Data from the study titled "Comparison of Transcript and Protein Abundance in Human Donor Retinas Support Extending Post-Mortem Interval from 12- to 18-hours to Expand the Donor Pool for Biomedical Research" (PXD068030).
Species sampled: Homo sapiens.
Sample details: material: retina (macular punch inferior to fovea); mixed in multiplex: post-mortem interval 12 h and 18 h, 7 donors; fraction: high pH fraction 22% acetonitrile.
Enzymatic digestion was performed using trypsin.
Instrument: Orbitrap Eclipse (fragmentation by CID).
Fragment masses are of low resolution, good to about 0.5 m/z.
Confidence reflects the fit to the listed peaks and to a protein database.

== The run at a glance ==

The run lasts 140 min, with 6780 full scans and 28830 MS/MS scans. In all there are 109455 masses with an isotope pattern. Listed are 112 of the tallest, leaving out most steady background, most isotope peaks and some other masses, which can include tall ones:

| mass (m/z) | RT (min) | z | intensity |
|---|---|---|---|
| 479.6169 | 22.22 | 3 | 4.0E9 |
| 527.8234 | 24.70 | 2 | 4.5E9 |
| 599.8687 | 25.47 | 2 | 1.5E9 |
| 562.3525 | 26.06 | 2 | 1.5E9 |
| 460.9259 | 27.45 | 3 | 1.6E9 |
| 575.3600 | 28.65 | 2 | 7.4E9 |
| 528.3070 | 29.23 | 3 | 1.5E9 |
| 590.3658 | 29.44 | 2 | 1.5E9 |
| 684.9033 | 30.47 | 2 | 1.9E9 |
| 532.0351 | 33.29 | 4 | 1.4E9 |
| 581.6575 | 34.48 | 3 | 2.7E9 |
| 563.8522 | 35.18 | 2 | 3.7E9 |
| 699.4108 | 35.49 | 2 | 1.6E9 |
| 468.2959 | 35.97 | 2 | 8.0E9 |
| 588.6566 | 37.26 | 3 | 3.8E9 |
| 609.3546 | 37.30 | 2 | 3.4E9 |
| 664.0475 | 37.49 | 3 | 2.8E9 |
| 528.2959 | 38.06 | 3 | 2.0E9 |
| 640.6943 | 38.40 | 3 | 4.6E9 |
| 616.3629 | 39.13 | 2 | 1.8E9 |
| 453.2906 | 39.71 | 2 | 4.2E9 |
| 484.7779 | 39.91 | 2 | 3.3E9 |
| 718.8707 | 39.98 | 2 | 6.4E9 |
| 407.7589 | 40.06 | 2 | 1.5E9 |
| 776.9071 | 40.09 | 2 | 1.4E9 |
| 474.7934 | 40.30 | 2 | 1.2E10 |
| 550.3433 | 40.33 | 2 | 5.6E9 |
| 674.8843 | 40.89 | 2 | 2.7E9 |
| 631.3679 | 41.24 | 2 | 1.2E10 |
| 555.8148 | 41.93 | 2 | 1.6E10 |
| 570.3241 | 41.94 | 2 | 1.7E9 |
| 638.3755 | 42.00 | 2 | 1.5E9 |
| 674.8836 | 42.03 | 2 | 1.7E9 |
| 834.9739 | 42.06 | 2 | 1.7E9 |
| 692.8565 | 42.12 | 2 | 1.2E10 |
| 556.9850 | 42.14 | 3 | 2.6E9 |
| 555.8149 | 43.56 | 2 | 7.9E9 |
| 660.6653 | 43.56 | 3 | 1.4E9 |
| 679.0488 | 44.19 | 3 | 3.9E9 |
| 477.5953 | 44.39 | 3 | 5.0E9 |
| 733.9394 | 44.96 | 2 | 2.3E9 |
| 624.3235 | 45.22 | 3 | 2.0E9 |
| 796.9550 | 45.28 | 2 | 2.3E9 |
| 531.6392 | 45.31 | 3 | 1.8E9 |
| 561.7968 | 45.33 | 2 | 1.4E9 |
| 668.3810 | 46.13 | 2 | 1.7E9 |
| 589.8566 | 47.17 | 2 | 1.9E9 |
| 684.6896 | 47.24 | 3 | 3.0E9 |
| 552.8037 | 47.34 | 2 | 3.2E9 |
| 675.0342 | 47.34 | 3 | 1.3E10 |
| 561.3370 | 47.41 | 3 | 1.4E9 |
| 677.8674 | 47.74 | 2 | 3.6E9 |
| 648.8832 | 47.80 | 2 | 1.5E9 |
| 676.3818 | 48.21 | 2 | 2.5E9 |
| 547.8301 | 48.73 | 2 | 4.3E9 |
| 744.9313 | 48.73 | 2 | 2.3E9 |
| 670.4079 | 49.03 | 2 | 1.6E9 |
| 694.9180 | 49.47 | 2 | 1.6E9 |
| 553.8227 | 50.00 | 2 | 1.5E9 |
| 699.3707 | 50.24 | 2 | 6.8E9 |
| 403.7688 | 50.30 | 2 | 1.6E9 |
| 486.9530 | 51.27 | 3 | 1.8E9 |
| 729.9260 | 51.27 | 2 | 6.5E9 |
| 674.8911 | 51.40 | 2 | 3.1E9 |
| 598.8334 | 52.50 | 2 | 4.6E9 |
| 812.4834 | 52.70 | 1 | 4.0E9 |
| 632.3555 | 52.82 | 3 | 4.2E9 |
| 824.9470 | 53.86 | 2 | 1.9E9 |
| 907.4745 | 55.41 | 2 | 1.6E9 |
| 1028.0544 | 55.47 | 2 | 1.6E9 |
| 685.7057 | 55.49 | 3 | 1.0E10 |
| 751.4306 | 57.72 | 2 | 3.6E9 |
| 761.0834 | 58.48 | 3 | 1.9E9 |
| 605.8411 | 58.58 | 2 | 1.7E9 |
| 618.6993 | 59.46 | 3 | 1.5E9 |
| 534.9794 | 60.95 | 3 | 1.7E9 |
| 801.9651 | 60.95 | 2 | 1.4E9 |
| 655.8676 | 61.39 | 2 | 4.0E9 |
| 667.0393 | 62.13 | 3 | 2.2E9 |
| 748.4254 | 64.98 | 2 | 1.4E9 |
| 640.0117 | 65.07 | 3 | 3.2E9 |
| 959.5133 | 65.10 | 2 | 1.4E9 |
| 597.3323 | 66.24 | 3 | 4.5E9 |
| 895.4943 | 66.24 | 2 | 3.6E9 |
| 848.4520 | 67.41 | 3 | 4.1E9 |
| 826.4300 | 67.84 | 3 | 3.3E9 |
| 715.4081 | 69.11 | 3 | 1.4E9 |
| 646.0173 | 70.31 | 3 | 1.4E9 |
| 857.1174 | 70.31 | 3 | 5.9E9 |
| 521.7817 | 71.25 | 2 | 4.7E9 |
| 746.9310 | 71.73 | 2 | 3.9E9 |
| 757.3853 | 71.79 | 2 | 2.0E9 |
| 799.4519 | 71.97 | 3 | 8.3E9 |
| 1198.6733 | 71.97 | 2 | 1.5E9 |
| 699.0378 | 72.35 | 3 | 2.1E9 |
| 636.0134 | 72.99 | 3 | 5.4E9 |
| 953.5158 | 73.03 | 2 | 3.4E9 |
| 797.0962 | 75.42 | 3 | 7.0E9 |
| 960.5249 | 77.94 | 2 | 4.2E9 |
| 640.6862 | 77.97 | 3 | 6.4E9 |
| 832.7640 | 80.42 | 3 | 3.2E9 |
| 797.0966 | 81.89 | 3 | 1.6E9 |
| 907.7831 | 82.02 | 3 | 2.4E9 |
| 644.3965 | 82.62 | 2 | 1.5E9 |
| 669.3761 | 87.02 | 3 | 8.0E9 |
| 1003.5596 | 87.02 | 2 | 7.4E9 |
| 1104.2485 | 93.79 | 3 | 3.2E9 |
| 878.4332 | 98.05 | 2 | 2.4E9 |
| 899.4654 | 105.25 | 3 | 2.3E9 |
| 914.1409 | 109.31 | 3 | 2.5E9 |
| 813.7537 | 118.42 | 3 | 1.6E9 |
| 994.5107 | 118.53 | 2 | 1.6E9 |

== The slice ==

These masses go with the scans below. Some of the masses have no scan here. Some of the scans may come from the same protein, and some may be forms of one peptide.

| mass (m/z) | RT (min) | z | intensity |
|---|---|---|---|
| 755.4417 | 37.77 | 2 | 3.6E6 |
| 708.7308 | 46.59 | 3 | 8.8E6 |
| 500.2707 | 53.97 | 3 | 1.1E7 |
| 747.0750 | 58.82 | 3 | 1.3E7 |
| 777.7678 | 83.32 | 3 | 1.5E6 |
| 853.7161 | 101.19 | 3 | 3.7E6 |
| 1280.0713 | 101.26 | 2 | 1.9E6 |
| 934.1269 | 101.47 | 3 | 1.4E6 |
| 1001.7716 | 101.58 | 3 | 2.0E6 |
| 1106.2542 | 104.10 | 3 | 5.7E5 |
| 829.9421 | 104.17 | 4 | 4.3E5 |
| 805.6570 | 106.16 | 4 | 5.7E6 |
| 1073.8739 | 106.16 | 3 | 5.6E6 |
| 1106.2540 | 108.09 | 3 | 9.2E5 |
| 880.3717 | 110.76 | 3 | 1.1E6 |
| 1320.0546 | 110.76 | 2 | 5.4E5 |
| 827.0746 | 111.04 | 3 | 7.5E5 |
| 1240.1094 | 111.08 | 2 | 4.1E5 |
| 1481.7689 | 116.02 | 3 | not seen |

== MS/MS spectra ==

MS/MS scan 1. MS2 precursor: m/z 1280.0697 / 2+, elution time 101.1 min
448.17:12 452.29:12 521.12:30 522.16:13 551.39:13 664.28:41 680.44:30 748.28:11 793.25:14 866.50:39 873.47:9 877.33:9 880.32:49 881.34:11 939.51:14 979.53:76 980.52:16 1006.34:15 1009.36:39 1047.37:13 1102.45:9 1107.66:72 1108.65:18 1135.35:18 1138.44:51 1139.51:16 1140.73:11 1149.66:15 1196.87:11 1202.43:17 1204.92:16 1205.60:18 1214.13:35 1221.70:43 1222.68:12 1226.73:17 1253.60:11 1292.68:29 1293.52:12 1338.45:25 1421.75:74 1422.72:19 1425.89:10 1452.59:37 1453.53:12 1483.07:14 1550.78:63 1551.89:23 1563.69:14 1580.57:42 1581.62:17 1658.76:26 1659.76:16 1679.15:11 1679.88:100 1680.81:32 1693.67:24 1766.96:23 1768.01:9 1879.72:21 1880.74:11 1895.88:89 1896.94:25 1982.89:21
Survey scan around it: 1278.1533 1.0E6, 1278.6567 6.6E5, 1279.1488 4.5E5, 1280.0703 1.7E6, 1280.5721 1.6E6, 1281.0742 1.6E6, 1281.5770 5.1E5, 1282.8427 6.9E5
Matched peaks: 448.17: y4 | 664.28: y6 | 793.25: y7 | 880.32: y8 | 1009.36: y9 | 1138.44: y10 | 1338.45: y12 | 1452.59: y13 | 1580.57: y14 | 1693.67: y15 | 1879.72: y16 | 452.29: b1 | 551.39: b2 | 680.44: b3 | 866.50: b4 | 979.53: b5 | 1107.66: b6 | 1221.70: b7 | 1292.68: b8 | 1421.75: b9 | 1550.78: b10 | 1679.88: b11 | 1766.96: b12 | 1895.88: b13 | 1982.89: b14 | 881.34: y8 M+1 | 980.52: b5 M+1 | 1108.65: b6 M+1 | 1139.51: y10 M+1 | 1222.68: b7 M+1 | 1293.52: b8 M+1 | 1422.72: b9 M+1 | 1453.53: y13 M+1 | 1551.89: b10 M+1 | 1581.62: y14 M+1 | 1680.81: b11 M+1 | 1768.01: b12 M+1 | 1880.74: y16 M+1 | 1896.94: b13 M+1
Leading candidate: [TMTpro]-FVEWLQNAEEESESEGEEN [almost certain]
From: eIF5-mimic protein 1 (BZW2, Q9Y6E2)

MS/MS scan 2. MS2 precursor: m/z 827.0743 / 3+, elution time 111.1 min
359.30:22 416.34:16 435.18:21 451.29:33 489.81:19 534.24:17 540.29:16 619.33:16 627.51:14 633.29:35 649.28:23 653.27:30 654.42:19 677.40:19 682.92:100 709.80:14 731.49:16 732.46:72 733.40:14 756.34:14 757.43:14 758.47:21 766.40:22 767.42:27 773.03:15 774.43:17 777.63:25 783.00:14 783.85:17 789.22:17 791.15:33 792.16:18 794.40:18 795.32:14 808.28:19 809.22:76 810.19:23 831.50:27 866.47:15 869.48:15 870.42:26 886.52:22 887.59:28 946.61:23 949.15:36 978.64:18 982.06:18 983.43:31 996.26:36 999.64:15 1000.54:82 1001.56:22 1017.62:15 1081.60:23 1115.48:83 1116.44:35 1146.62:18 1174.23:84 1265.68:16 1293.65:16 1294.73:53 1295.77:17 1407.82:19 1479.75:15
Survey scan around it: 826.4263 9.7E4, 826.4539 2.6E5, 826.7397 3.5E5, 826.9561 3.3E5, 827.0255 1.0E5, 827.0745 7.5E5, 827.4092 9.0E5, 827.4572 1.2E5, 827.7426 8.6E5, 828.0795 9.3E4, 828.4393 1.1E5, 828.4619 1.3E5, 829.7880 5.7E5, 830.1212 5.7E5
Matched peaks: 774.43: y6 | 1000.54: y8 | 1115.48: y9 | 619.33: b2 | 732.46: b3 | 831.50: b4 | 978.64: b5 | 1265.68: b8 | 633.29: b8(2+) | 682.92: b9(2+) | 1479.75: b10 | 789.22: b11(2+) | 946.61: b13(2+) | 996.26: b14(2+) | 1174.23: b17(2+) | 756.34: y6-H2O | 757.43: y6-NH3 | 983.43: y8-NH3 | 731.49: b10-H2O(2+) | 733.40: b3 M+1 | 1001.56: y8 M+1 | 1116.44: y9 M+1
Leading candidate: [TMTpro]-QWIVFDGDVDPEWVENLN [highly likely]
From: Cytoplasmic dynein 1 heavy chain 1 (DYNC1H1, Q14204)

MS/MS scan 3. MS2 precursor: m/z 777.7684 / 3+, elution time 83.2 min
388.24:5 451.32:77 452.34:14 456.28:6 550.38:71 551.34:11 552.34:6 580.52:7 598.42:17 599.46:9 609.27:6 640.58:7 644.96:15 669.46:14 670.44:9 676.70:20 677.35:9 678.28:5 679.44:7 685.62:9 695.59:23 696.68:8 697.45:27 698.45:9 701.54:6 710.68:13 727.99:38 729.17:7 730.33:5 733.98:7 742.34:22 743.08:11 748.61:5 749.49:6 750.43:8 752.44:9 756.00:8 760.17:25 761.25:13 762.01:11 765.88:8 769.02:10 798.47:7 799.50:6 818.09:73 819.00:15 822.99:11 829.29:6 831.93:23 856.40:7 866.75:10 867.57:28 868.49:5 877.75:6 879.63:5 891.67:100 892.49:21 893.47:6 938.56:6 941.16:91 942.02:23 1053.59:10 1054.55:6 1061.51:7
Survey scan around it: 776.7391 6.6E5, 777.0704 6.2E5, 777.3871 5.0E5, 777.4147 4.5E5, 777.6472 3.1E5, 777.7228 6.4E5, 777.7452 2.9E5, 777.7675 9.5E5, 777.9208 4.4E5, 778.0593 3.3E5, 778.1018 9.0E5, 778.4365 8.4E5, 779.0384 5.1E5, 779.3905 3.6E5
Matched peaks: 451.32: y1 | 550.38: y2 | 456.28: b4 | 1053.59: b10 | 818.09: b15(2+) | 891.67: b16(2+) | 941.16: b17(2+) | 679.44: y3-H2O | 752.44: b14-H2O(2+) | 697.45: y3 or y9(2+) | 452.34: y1 M+1 | 551.34: y2 M+1 | 1054.55: b10 M+1
Leading candidate: [Acetyl]-SGLRPGTQVDPEIELFVK[TMTpro] [highly likely]
From: Chloride intracellular channel protein 2 (CLIC2, O15247)

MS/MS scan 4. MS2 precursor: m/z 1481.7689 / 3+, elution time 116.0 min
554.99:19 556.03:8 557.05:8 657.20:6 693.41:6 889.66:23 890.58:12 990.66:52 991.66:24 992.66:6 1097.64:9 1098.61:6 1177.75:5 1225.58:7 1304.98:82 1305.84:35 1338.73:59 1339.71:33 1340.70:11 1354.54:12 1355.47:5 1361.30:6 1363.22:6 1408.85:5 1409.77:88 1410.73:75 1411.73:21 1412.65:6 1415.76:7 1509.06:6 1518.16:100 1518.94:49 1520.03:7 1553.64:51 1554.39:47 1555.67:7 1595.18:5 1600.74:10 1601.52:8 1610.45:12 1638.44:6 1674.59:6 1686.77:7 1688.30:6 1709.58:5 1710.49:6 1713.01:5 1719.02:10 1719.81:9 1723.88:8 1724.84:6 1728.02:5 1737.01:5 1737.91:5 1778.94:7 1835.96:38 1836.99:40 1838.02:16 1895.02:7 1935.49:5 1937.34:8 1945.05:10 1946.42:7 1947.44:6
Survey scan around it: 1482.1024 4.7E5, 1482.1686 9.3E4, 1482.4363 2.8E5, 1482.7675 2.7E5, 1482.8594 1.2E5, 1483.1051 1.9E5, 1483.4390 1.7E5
Matched peaks: 693.41: y3 | 889.66: y5 | 990.66: y6 | 1723.88: y13 | 1836.99: y14 | 1304.98: y21(2+) | 1354.54: y22(2+) | 1518.16: y25(2+) | 1553.64: y26(2+) | 1709.58: y29(2+) | 1945.05: y33(2+) | 1097.64: b7 | 1225.58: b8 | 1338.73: b9 | 1409.77: b10 | 1737.01: b13 | 1835.96: b14 | 890.58: y5 M+1 | 991.66: y6 M+1 | 1098.61: b7 M+1 | 1339.71: b9 M+1 | 1410.73: b10 M+1 | 1724.84: y13 M+1 | 1737.91: b13 M+1 | 1838.02: y14 M+1
Leading candidate: [TMTpro]-SYDDQLAQIAPETVPEDFILGIEDDTSSVTPVELK[TMTpro] [highly likely]
From: Mitochondrial assembly of ribosomal large subunit protein 1 (MALSU1, Q96EH3)

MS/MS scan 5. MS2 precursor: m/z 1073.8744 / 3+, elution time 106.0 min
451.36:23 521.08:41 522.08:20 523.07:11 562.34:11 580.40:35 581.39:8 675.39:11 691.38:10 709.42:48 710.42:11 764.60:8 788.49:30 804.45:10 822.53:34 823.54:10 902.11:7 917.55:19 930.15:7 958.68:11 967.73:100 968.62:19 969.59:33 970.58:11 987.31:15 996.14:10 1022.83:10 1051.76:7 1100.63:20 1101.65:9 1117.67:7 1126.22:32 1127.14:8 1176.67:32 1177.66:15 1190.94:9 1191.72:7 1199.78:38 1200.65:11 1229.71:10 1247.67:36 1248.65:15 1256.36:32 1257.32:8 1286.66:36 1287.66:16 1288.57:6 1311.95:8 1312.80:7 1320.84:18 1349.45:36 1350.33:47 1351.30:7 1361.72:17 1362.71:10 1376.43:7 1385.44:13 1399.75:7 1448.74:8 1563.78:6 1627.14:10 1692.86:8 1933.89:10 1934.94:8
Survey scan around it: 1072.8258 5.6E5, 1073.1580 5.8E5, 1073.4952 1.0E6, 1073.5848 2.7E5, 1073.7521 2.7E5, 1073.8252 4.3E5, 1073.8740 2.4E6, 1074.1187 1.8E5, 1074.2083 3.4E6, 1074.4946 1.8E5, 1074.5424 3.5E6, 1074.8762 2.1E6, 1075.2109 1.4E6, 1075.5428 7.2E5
Matched peaks: 451.36: y1 | 580.40: y2 | 709.42: y3 | 822.53: y4 | 969.59: y5 | 1100.63: y6 | 1229.71: y7 | 1286.66: y8 | 1399.75: y9 | 764.60: y10(2+) | 930.15: y13(2+) | 1022.83: y15(2+) | 562.34: b2 | 675.39: b3 | 788.49: b4 | 917.55: b5 | 1176.67: b7 | 1247.67: b8 | 1361.72: b9 | 1448.74: b10 | 1563.78: b11 | 1692.86: b12 | 1933.89: b14 | 967.73: b14(2+) | 996.14: b15(2+) | 1126.22: b17(2+) | 1199.78: b18(2+) | 1256.36: b19(2+) | 691.38: y3-H2O | 804.45: y4-H2O | 902.11: b13-H2O(2+) | 958.68: b14-H2O(2+) | 1051.76: b16-H2O(2+) | 1376.43: b21-H2O(2+) | 987.31: y14(2+) or b15-H2O(2+) | 1320.84: b20(2+) or y20-H2O(2+) | 1385.44: b21(2+) or y21-H2O(2+) | 581.39: y2 M+1 | 710.42: y3 M+1 | 823.54: y4 M+1 | 970.58: y5 M+1 | 1101.65: y6 M+1 | 1177.66: b7 M+1 | 1248.65: b8 M+1 | 1287.66: y8 M+1 | 1362.71: b9 M+1 | 1934.94: b14 M+1
Leading candidate: [TMTpro]-QELIEC[Carbamidomethyl]VANSDEQLGEMFLEEK[TMTpro] [almost certain]
From: Elongation factor G, mitochondrial (GFM1, Q96RP9)

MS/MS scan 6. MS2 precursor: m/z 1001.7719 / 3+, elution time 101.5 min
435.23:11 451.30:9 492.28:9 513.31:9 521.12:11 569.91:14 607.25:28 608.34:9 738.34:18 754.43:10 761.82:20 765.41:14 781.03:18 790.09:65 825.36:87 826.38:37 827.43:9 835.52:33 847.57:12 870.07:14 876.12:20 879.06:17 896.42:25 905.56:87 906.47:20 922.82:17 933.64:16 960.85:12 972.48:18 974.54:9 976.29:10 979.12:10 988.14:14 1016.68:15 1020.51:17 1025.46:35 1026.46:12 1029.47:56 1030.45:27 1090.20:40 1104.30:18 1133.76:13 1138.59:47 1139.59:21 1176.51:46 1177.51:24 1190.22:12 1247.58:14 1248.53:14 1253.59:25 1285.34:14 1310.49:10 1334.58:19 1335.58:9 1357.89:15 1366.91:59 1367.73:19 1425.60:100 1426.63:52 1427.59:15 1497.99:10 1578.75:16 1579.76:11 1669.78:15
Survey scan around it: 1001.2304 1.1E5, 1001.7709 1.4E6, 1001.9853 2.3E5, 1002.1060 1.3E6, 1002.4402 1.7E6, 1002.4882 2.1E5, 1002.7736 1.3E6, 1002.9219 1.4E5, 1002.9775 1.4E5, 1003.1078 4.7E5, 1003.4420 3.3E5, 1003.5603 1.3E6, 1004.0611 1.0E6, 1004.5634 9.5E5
Matched peaks: 435.23: y3 | 492.28: y4 | 607.25: y5 | 738.34: y6 | 825.36: y7 | 972.48: y8 | 1029.47: y9 | 1176.51: y10 | 1247.58: y11 | 1334.58: y12 | 1578.75: y14 | 790.09: y14(2+) | 847.57: y15(2+) | 876.12: y16(2+) | 933.64: y17(2+) | 765.41: b4 | 896.42: b5 | 1025.46: b6 | 1138.59: b7 | 569.91: b7(2+) | 1253.59: b8 | 1310.49: b9 | 1425.60: b10 | 1669.78: b12 | 835.52: b12(2+) | 879.06: b13(2+) | 988.14: b15(2+) | 1016.68: b16(2+) | 1090.20: b17(2+) | 1133.76: b18(2+) | 1285.34: b21(2+) | 1366.91: b22(2+) | 781.03: y14-H2O(2+) | 870.07: b13-H2O(2+) | 905.56: b14-H2O(2+) | 979.12: b15-H2O(2+) | 1190.22: b19-H2O(2+) | 826.38: y7 M+1 | 1026.46: b6 M+1 | 1030.45: y9 M+1 | 1139.59: b7 M+1 | 1177.51: y10 M+1 | 1335.58: y12 M+1 | 1426.63: b10 M+1 | 1579.76: y14 M+1
Leading candidate: [TMTpro]-DSEEMEIDGDPFSAFGFSMN[Deamidated]GYPR [almost certain]
From: DnaJ homolog subfamily B member 4 (DNAJB4, Q9UDY4)

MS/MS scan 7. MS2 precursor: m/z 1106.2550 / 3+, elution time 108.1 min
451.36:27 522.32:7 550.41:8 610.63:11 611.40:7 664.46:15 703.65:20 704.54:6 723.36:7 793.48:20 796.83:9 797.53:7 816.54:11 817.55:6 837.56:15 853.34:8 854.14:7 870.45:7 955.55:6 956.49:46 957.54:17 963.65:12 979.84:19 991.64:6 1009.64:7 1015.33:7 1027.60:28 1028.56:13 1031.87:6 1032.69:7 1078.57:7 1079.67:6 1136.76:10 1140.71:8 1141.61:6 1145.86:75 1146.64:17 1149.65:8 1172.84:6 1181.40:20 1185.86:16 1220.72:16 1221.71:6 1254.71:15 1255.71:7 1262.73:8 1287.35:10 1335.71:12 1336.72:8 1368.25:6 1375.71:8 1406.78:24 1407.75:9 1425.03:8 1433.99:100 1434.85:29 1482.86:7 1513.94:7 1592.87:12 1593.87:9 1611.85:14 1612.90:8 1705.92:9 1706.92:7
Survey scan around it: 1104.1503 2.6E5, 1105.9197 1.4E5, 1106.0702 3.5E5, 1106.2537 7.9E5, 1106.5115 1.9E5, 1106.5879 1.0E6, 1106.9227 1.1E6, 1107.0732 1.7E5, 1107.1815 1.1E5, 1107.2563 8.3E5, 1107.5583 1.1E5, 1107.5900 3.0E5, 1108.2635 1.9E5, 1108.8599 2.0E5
Matched peaks: 451.36: y1 | 550.41: y2 | 664.46: y3 | 793.48: y4 | 956.49: y5 | 1027.60: y6 | 1140.71: y7 | 1254.71: y8 | 1482.86: y10 | 1611.85: y11 | 991.64: y15(2+) | 816.54: b5 | 963.65: b6 | 1078.57: b7 | 1149.65: b8 | 1220.72: b9 | 1335.71: b10 | 1406.78: b11 | 1592.87: b13 | 796.83: b13(2+) | 1705.92: b14 | 1145.86: b19(2+) | 1181.40: b20(2+) | 1262.73: b21(2+) | 1433.99: b24(2+) | 1009.64: y6-H2O | 1136.76: b19-H2O(2+) | 817.55: b5 M+1 | 957.54: y5 M+1 | 1028.56: y6 M+1 | 1141.61: y7 M+1 | 1221.71: b9 M+1 | 1255.71: y8 M+1 | 1336.72: b10 M+1 | 1407.75: b11 M+1 | 1612.90: y11 M+1
Leading candidate: [TMTpro]-VAEVLFDAADAN[Deamidated]AIEEVNLAYENVK[TMTpro] [more likely than not]
From: Cytoplasmic dynein 1 heavy chain 1 (DYNC1H1, Q14204), if the peptide is right

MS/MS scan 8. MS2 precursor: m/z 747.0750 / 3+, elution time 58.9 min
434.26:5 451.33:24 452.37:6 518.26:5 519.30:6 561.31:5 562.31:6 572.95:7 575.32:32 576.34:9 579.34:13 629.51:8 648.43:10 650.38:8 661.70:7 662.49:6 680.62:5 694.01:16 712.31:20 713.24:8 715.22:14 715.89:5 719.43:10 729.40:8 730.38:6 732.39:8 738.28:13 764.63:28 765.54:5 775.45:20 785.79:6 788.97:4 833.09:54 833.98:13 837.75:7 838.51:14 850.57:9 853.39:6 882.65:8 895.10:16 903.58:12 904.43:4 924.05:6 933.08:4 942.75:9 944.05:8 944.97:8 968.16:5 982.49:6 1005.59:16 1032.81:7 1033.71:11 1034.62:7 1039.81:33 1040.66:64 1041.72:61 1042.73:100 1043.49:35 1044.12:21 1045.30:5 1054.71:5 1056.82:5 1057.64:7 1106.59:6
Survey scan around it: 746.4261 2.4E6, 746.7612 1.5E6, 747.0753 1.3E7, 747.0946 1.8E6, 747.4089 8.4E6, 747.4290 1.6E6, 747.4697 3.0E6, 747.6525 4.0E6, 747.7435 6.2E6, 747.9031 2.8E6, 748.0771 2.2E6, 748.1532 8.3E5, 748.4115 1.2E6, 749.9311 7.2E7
Matched peaks: 575.32: y5 | 853.39: y7 | 764.63: y10(2+) | 903.58: y12(2+) | 434.26: b1 | 712.31: b3 | 629.51: b5(2+) | 694.01: b6(2+) | 775.45: b7(2+) | 833.09: b8(2+) | 882.65: b9(2+) | 933.08: b10(2+) | 579.34: b2-H2O | 576.34: y5 M+1 | 713.24: b3 M+1
Leading candidate: [TMTpro]-EYDK[TMTpro]LEYDVTVTR [almost certain]
From: Pleckstrin homology domain-containing family A member 5 (PLEKHA5, Q9HAU0)

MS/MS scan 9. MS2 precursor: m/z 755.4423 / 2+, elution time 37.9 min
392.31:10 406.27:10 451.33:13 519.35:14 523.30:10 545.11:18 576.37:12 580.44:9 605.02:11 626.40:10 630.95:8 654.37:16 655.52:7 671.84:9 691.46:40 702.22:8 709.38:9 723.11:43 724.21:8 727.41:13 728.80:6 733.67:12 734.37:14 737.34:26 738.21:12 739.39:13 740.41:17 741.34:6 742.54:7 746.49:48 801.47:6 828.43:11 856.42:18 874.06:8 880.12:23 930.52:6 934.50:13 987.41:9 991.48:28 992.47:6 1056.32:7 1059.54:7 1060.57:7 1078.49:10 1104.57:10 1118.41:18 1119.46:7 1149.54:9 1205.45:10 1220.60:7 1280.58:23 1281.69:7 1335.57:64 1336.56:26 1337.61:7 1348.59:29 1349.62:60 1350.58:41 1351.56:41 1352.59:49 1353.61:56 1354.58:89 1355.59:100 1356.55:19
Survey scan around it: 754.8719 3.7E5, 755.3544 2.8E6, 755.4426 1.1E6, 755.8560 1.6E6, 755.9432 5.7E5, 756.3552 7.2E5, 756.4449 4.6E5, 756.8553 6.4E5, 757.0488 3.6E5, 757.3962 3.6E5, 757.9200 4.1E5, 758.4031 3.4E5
Matched peaks: 451.33: y1 | 580.44: y2 | 709.38: y3 | 934.50: y6 | 991.48: y7 | 1104.57: y8 | 406.27: b1 | 519.35: b2 | 576.37: b3 | 801.47: b6 | 930.52: b7 | 1059.54: b8 | 746.49: prec-H2O(2+) | 992.47: y7 M+1
Leading candidate: [TMTpro]-TLGPGAEEK[TMTpro] [highly likely]
From: Pleckstrin homology domain-containing family A member 5 (PLEKHA5, Q9HAU0)

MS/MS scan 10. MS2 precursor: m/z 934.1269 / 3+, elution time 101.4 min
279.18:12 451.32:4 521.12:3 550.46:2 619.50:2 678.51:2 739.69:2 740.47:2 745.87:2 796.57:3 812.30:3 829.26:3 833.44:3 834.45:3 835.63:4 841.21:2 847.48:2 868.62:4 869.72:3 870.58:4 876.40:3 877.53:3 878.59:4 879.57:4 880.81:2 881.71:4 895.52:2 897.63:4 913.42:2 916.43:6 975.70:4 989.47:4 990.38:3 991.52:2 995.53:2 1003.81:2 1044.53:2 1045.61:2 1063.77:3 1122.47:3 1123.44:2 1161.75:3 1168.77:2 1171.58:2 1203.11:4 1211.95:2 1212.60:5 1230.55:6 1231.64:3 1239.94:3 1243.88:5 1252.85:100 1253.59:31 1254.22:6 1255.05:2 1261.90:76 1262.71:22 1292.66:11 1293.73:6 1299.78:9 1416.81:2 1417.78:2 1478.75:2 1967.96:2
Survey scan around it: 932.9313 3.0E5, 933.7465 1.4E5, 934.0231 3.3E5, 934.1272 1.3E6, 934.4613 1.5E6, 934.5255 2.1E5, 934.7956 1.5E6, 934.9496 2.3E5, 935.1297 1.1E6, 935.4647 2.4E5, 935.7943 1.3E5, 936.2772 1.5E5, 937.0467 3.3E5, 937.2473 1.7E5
Matched peaks: 279.18: y2 | 833.44: y7 | 847.48: b5 | 1122.47: b7 | 1292.66: b9 | 1478.75: b10 | 796.57: b11(2+) | 897.63: b13(2+) | 1967.96: b15 | 1261.90: b20(2+) | 989.47: y9-H2O | 1203.11: b19-H2O(2+) | 1252.85: b20-H2O(2+) | 1123.44: b7 M+1 | 1293.73: b9 M+1
Leading candidate: [TMTpro]-VQADEQFGIWLDSSSPEQTVPY [highly likely]
From: Cytoplasmic dynein 1 heavy chain 1 (DYNC1H1, Q14204)

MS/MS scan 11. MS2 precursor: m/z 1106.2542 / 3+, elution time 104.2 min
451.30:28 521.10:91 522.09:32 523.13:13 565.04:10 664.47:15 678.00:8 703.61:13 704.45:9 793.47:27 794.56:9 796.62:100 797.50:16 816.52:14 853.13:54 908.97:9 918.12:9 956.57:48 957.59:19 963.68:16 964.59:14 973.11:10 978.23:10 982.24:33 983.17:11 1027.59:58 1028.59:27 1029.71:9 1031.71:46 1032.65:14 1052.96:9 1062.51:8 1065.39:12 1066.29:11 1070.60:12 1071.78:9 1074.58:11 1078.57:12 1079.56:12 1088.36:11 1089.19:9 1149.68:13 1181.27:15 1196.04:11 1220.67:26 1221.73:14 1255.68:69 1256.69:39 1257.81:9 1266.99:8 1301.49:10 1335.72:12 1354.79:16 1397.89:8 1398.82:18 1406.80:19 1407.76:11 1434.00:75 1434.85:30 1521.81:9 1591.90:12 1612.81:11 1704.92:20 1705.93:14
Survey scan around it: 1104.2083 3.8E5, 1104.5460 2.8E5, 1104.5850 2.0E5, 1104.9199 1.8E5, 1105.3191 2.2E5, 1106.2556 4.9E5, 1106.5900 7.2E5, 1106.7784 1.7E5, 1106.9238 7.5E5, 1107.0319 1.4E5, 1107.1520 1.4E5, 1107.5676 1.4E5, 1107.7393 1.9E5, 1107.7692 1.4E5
Matched peaks: 451.30: y1 | 664.47: y3 | 793.47: y4 | 956.57: y5 | 1027.59: y6 | 1255.68: y8 | 1354.79: y9 | 678.00: y9(2+) | 1612.81: y11 | 816.52: b5 | 963.68: b6 | 1078.57: b7 | 1149.68: b8 | 1220.67: b9 | 1335.72: b10 | 1406.80: b11 | 1591.90: b13 | 796.62: b13(2+) | 1704.92: b14 | 853.13: b14(2+) | 982.24: b16(2+) | 1031.71: b17(2+) | 1181.27: b20(2+) | 1434.00: b24(2+) | 973.11: b16-H2O(2+) | 794.56: y4 M+1 | 957.59: y5 M+1 | 1028.59: y6 M+1 | 1221.73: b9 M+1 | 1256.69: y8 M+1 | 1407.76: b11 M+1 | 1705.93: b14 M+1
Leading candidate: [TMTpro]-VAEVLFDAADANAIEEVN[Deamidated]LAYENVK[TMTpro] [highly likely]
From: Cytoplasmic dynein 1 heavy chain 1 (DYNC1H1, Q14204)

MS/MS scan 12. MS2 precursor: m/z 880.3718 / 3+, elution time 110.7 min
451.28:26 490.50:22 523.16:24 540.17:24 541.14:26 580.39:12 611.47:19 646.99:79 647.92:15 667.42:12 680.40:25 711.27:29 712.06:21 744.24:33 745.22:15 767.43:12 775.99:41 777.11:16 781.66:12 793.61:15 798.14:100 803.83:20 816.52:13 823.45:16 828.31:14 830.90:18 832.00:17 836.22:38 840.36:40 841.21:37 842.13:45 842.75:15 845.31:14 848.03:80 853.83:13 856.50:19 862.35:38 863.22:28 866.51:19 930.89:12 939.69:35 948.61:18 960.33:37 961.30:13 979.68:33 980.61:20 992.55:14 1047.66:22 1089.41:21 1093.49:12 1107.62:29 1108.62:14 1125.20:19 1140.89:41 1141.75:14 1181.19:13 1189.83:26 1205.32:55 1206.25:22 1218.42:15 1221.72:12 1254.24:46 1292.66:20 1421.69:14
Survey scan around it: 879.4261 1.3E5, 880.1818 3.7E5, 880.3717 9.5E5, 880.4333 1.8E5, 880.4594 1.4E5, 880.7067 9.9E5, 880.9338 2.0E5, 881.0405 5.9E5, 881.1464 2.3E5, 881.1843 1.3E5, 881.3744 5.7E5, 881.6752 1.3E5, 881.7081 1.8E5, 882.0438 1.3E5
Relative to scan 1, this peptide measures about 79.97 Da heavier. Shared peaks include that scan's b3, b4, b5, b6, b7, b8 and b9. Moved by the same mass: scan 1's y6 to 744.24, y8 to 960.33, y9 to 1089.41, y10 to 1218.42.
Matched peaks: 744.24: y6 | 960.33: y8 | 1089.41: y9 | 1218.42: y10 | 680.40: b3 | 866.51: b4 | 979.68: b5 | 1107.62: b6 | 1221.72: b7 | 1292.66: b8 | 646.99: b8(2+) | 1421.69: b9 | 775.99: b10(2+) | 840.36: b11(2+) | 948.61: b13(2+) | 1125.20: b16(2+) | 1189.83: b17(2+) | 1254.24: b18(2+) | 862.35: y8-H3PO4 | 939.69: b13-H2O(2+) | 1047.66: b15-H3PO4(2+) | 1140.89: b17-H3PO4(2+) | 1205.32: b18-H3PO4(2+) | 848.03: prec-H3PO4(3+) | 745.22: y6 M+1 | 961.30: y8 M+1 | 980.61: b5 M+1 | 1108.62: b6 M+1
Leading candidate: [TMTpro]-FVEWLQNAEEESES[Phospho]EGEEN [highly likely]
From: eIF5-mimic protein 1 (BZW2, Q9Y6E2)

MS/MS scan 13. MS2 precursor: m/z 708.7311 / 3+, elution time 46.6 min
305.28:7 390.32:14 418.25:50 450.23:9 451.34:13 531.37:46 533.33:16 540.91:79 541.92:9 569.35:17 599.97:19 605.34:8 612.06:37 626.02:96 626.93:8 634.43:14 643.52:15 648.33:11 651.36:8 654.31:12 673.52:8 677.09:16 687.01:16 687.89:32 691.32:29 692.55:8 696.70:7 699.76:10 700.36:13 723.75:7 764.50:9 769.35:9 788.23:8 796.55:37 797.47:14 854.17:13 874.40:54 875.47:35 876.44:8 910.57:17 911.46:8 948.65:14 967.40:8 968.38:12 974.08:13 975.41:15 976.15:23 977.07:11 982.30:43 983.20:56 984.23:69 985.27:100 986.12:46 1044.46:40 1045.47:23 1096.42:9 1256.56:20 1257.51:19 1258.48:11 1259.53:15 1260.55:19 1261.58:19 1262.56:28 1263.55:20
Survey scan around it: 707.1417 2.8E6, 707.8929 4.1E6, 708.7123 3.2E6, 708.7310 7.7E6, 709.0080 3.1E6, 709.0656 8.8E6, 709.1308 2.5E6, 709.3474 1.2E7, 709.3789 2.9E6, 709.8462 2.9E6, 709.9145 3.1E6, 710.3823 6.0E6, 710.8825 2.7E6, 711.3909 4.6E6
Matched peaks: 874.40: y8 | 1044.46: y10 | 796.55: y12(2+) | 531.37: y12(3+) | 854.17: y13(2+) | 418.25: b1 | 533.33: b2 | 540.91: b4(2+) | 569.35: b5(2+) | 626.02: b6(2+) | 723.75: b8(2+) | 975.41: b13(2+) | 948.65: b3-NH3 | 390.32: a1 | 1045.47: y10 M+1
Leading candidate: [TMTpro]-LDK[TMTpro]DGIPVSSEAER [almost certain]
From: Endoplasmic reticulum-Golgi intermediate compartment protein 3 (ERGIC3, Q9Y282)

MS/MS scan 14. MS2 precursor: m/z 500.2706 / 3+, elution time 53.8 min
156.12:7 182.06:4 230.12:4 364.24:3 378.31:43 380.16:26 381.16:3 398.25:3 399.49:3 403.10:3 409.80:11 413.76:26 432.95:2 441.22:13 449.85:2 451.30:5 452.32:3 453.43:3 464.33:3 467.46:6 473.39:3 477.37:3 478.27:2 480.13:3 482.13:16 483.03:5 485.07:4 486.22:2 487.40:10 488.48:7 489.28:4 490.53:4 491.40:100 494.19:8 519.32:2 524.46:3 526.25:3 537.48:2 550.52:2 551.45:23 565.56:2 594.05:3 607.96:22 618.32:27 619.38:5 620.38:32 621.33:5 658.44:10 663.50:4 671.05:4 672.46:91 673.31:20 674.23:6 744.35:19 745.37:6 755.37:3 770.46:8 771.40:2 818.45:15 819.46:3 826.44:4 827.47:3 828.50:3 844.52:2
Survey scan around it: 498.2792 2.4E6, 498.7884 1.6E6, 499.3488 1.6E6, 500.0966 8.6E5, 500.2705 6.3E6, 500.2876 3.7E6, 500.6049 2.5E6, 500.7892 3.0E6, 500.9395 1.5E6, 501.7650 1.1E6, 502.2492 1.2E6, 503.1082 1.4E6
Matched peaks: 156.12: y1 | 398.25: y3 | 526.25: y4 | 744.35: y6 | 441.22: y7(2+) | 618.32: b3 | 755.37: b4 | 378.31: b4(2+) | 826.44: b5 | 413.76: b5(2+) | 487.40: b6(2+) | 551.45: b7(2+) | 607.96: b8(2+) | 672.46: b9(2+) | 380.16: y3-H2O | 381.16: y3-H2O M+1 | 619.38: b3 M+1 | 745.37: y6 M+1
Leading candidate: [TMTpro]-ALEHAFQLEH [almost certain]
From: Cytoplasmic dynein 1 heavy chain 1 (DYNC1H1, Q14204)

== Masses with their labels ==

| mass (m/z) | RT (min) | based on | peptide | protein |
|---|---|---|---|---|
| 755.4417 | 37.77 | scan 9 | [TMTpro]-TLGPGAEEK[TMTpro] | PLEKHA5 |
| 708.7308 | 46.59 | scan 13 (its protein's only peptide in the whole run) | [TMTpro]-LDK[TMTpro]DGIPVSSEAER | ERGIC3 (rests on one peptide) |
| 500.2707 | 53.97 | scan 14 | [TMTpro]-ALEHAFQLEH | DYNC1H1 |
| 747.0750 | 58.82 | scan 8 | [TMTpro]-EYDK[TMTpro]LEYDVTVTR | PLEKHA5 |
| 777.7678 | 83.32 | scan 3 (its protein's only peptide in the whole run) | [Acetyl]-SGLRPGTQVDPEIELFVK[TMTpro] | CLIC2 (rests on one peptide) |
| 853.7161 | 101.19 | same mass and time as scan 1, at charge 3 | [TMTpro]-FVEWLQNAEEESESEGEEN | BZW2 |
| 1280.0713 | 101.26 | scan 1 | [TMTpro]-FVEWLQNAEEESESEGEEN | BZW2 |
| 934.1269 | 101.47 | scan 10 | [TMTpro]-VQADEQFGIWLDSSSPEQTVPY | DYNC1H1 |
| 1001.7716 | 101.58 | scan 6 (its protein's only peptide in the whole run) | [TMTpro]-DSEEMEIDGDPFSAFGFSMN[Deamidated]GYPR | DNAJB4 (rests on one peptide) |
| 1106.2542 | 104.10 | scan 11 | [TMTpro]-VAEVLFDAADANAIEEVN[Deamidated]LAYENVK[TMTpro] | DYNC1H1 |
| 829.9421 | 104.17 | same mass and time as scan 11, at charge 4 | [TMTpro]-VAEVLFDAADANAIEEVN[Deamidated]LAYENVK[TMTpro] | DYNC1H1 |
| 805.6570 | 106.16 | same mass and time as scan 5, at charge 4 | [TMTpro]-QELIEC[Carbamidomethyl]VANSDEQLGEMFLEEK[TMTpro] | GFM1 |
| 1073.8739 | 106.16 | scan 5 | [TMTpro]-QELIEC[Carbamidomethyl]VANSDEQLGEMFLEEK[TMTpro] | GFM1 |
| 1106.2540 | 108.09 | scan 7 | [TMTpro]-VAEVLFDAADAN[Deamidated]AIEEVNLAYENVK[TMTpro] (uncertain) | DYNC1H1, if the peptide is right |
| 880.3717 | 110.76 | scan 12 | [TMTpro]-FVEWLQNAEEESES[Phospho]EGEEN | BZW2 |
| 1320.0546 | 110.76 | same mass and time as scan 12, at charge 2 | [TMTpro]-FVEWLQNAEEESES[Phospho]EGEEN | BZW2 |
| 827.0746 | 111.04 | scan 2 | [TMTpro]-QWIVFDGDVDPEWVENLN | DYNC1H1 |
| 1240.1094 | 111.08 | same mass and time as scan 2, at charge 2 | [TMTpro]-QWIVFDGDVDPEWVENLN | DYNC1H1 |
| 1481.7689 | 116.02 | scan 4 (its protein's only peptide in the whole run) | [TMTpro]-SYDDQLAQIAPETVPEDFILGIEDDTSSVTPVELK[TMTpro] | MALSU1 (rests on one peptide) |

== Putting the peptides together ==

- Scans 2, 10, 11 and 14: 4 peptides of Cytoplasmic dynein 1 heavy chain 1 (DYNC1H1, Q14204). These scans cover residues 507-531, 2299-2316, 2436-2445 and 3951-3972 of its 4646 residues. Scan 7 may belong here too.
- Scans 8 and 9: 2 peptides of Pleckstrin homology domain-containing family A member 5 (PLEKHA5, Q9HAU0). These scans cover residues 483-491 and 721-733 of its 1116 residues.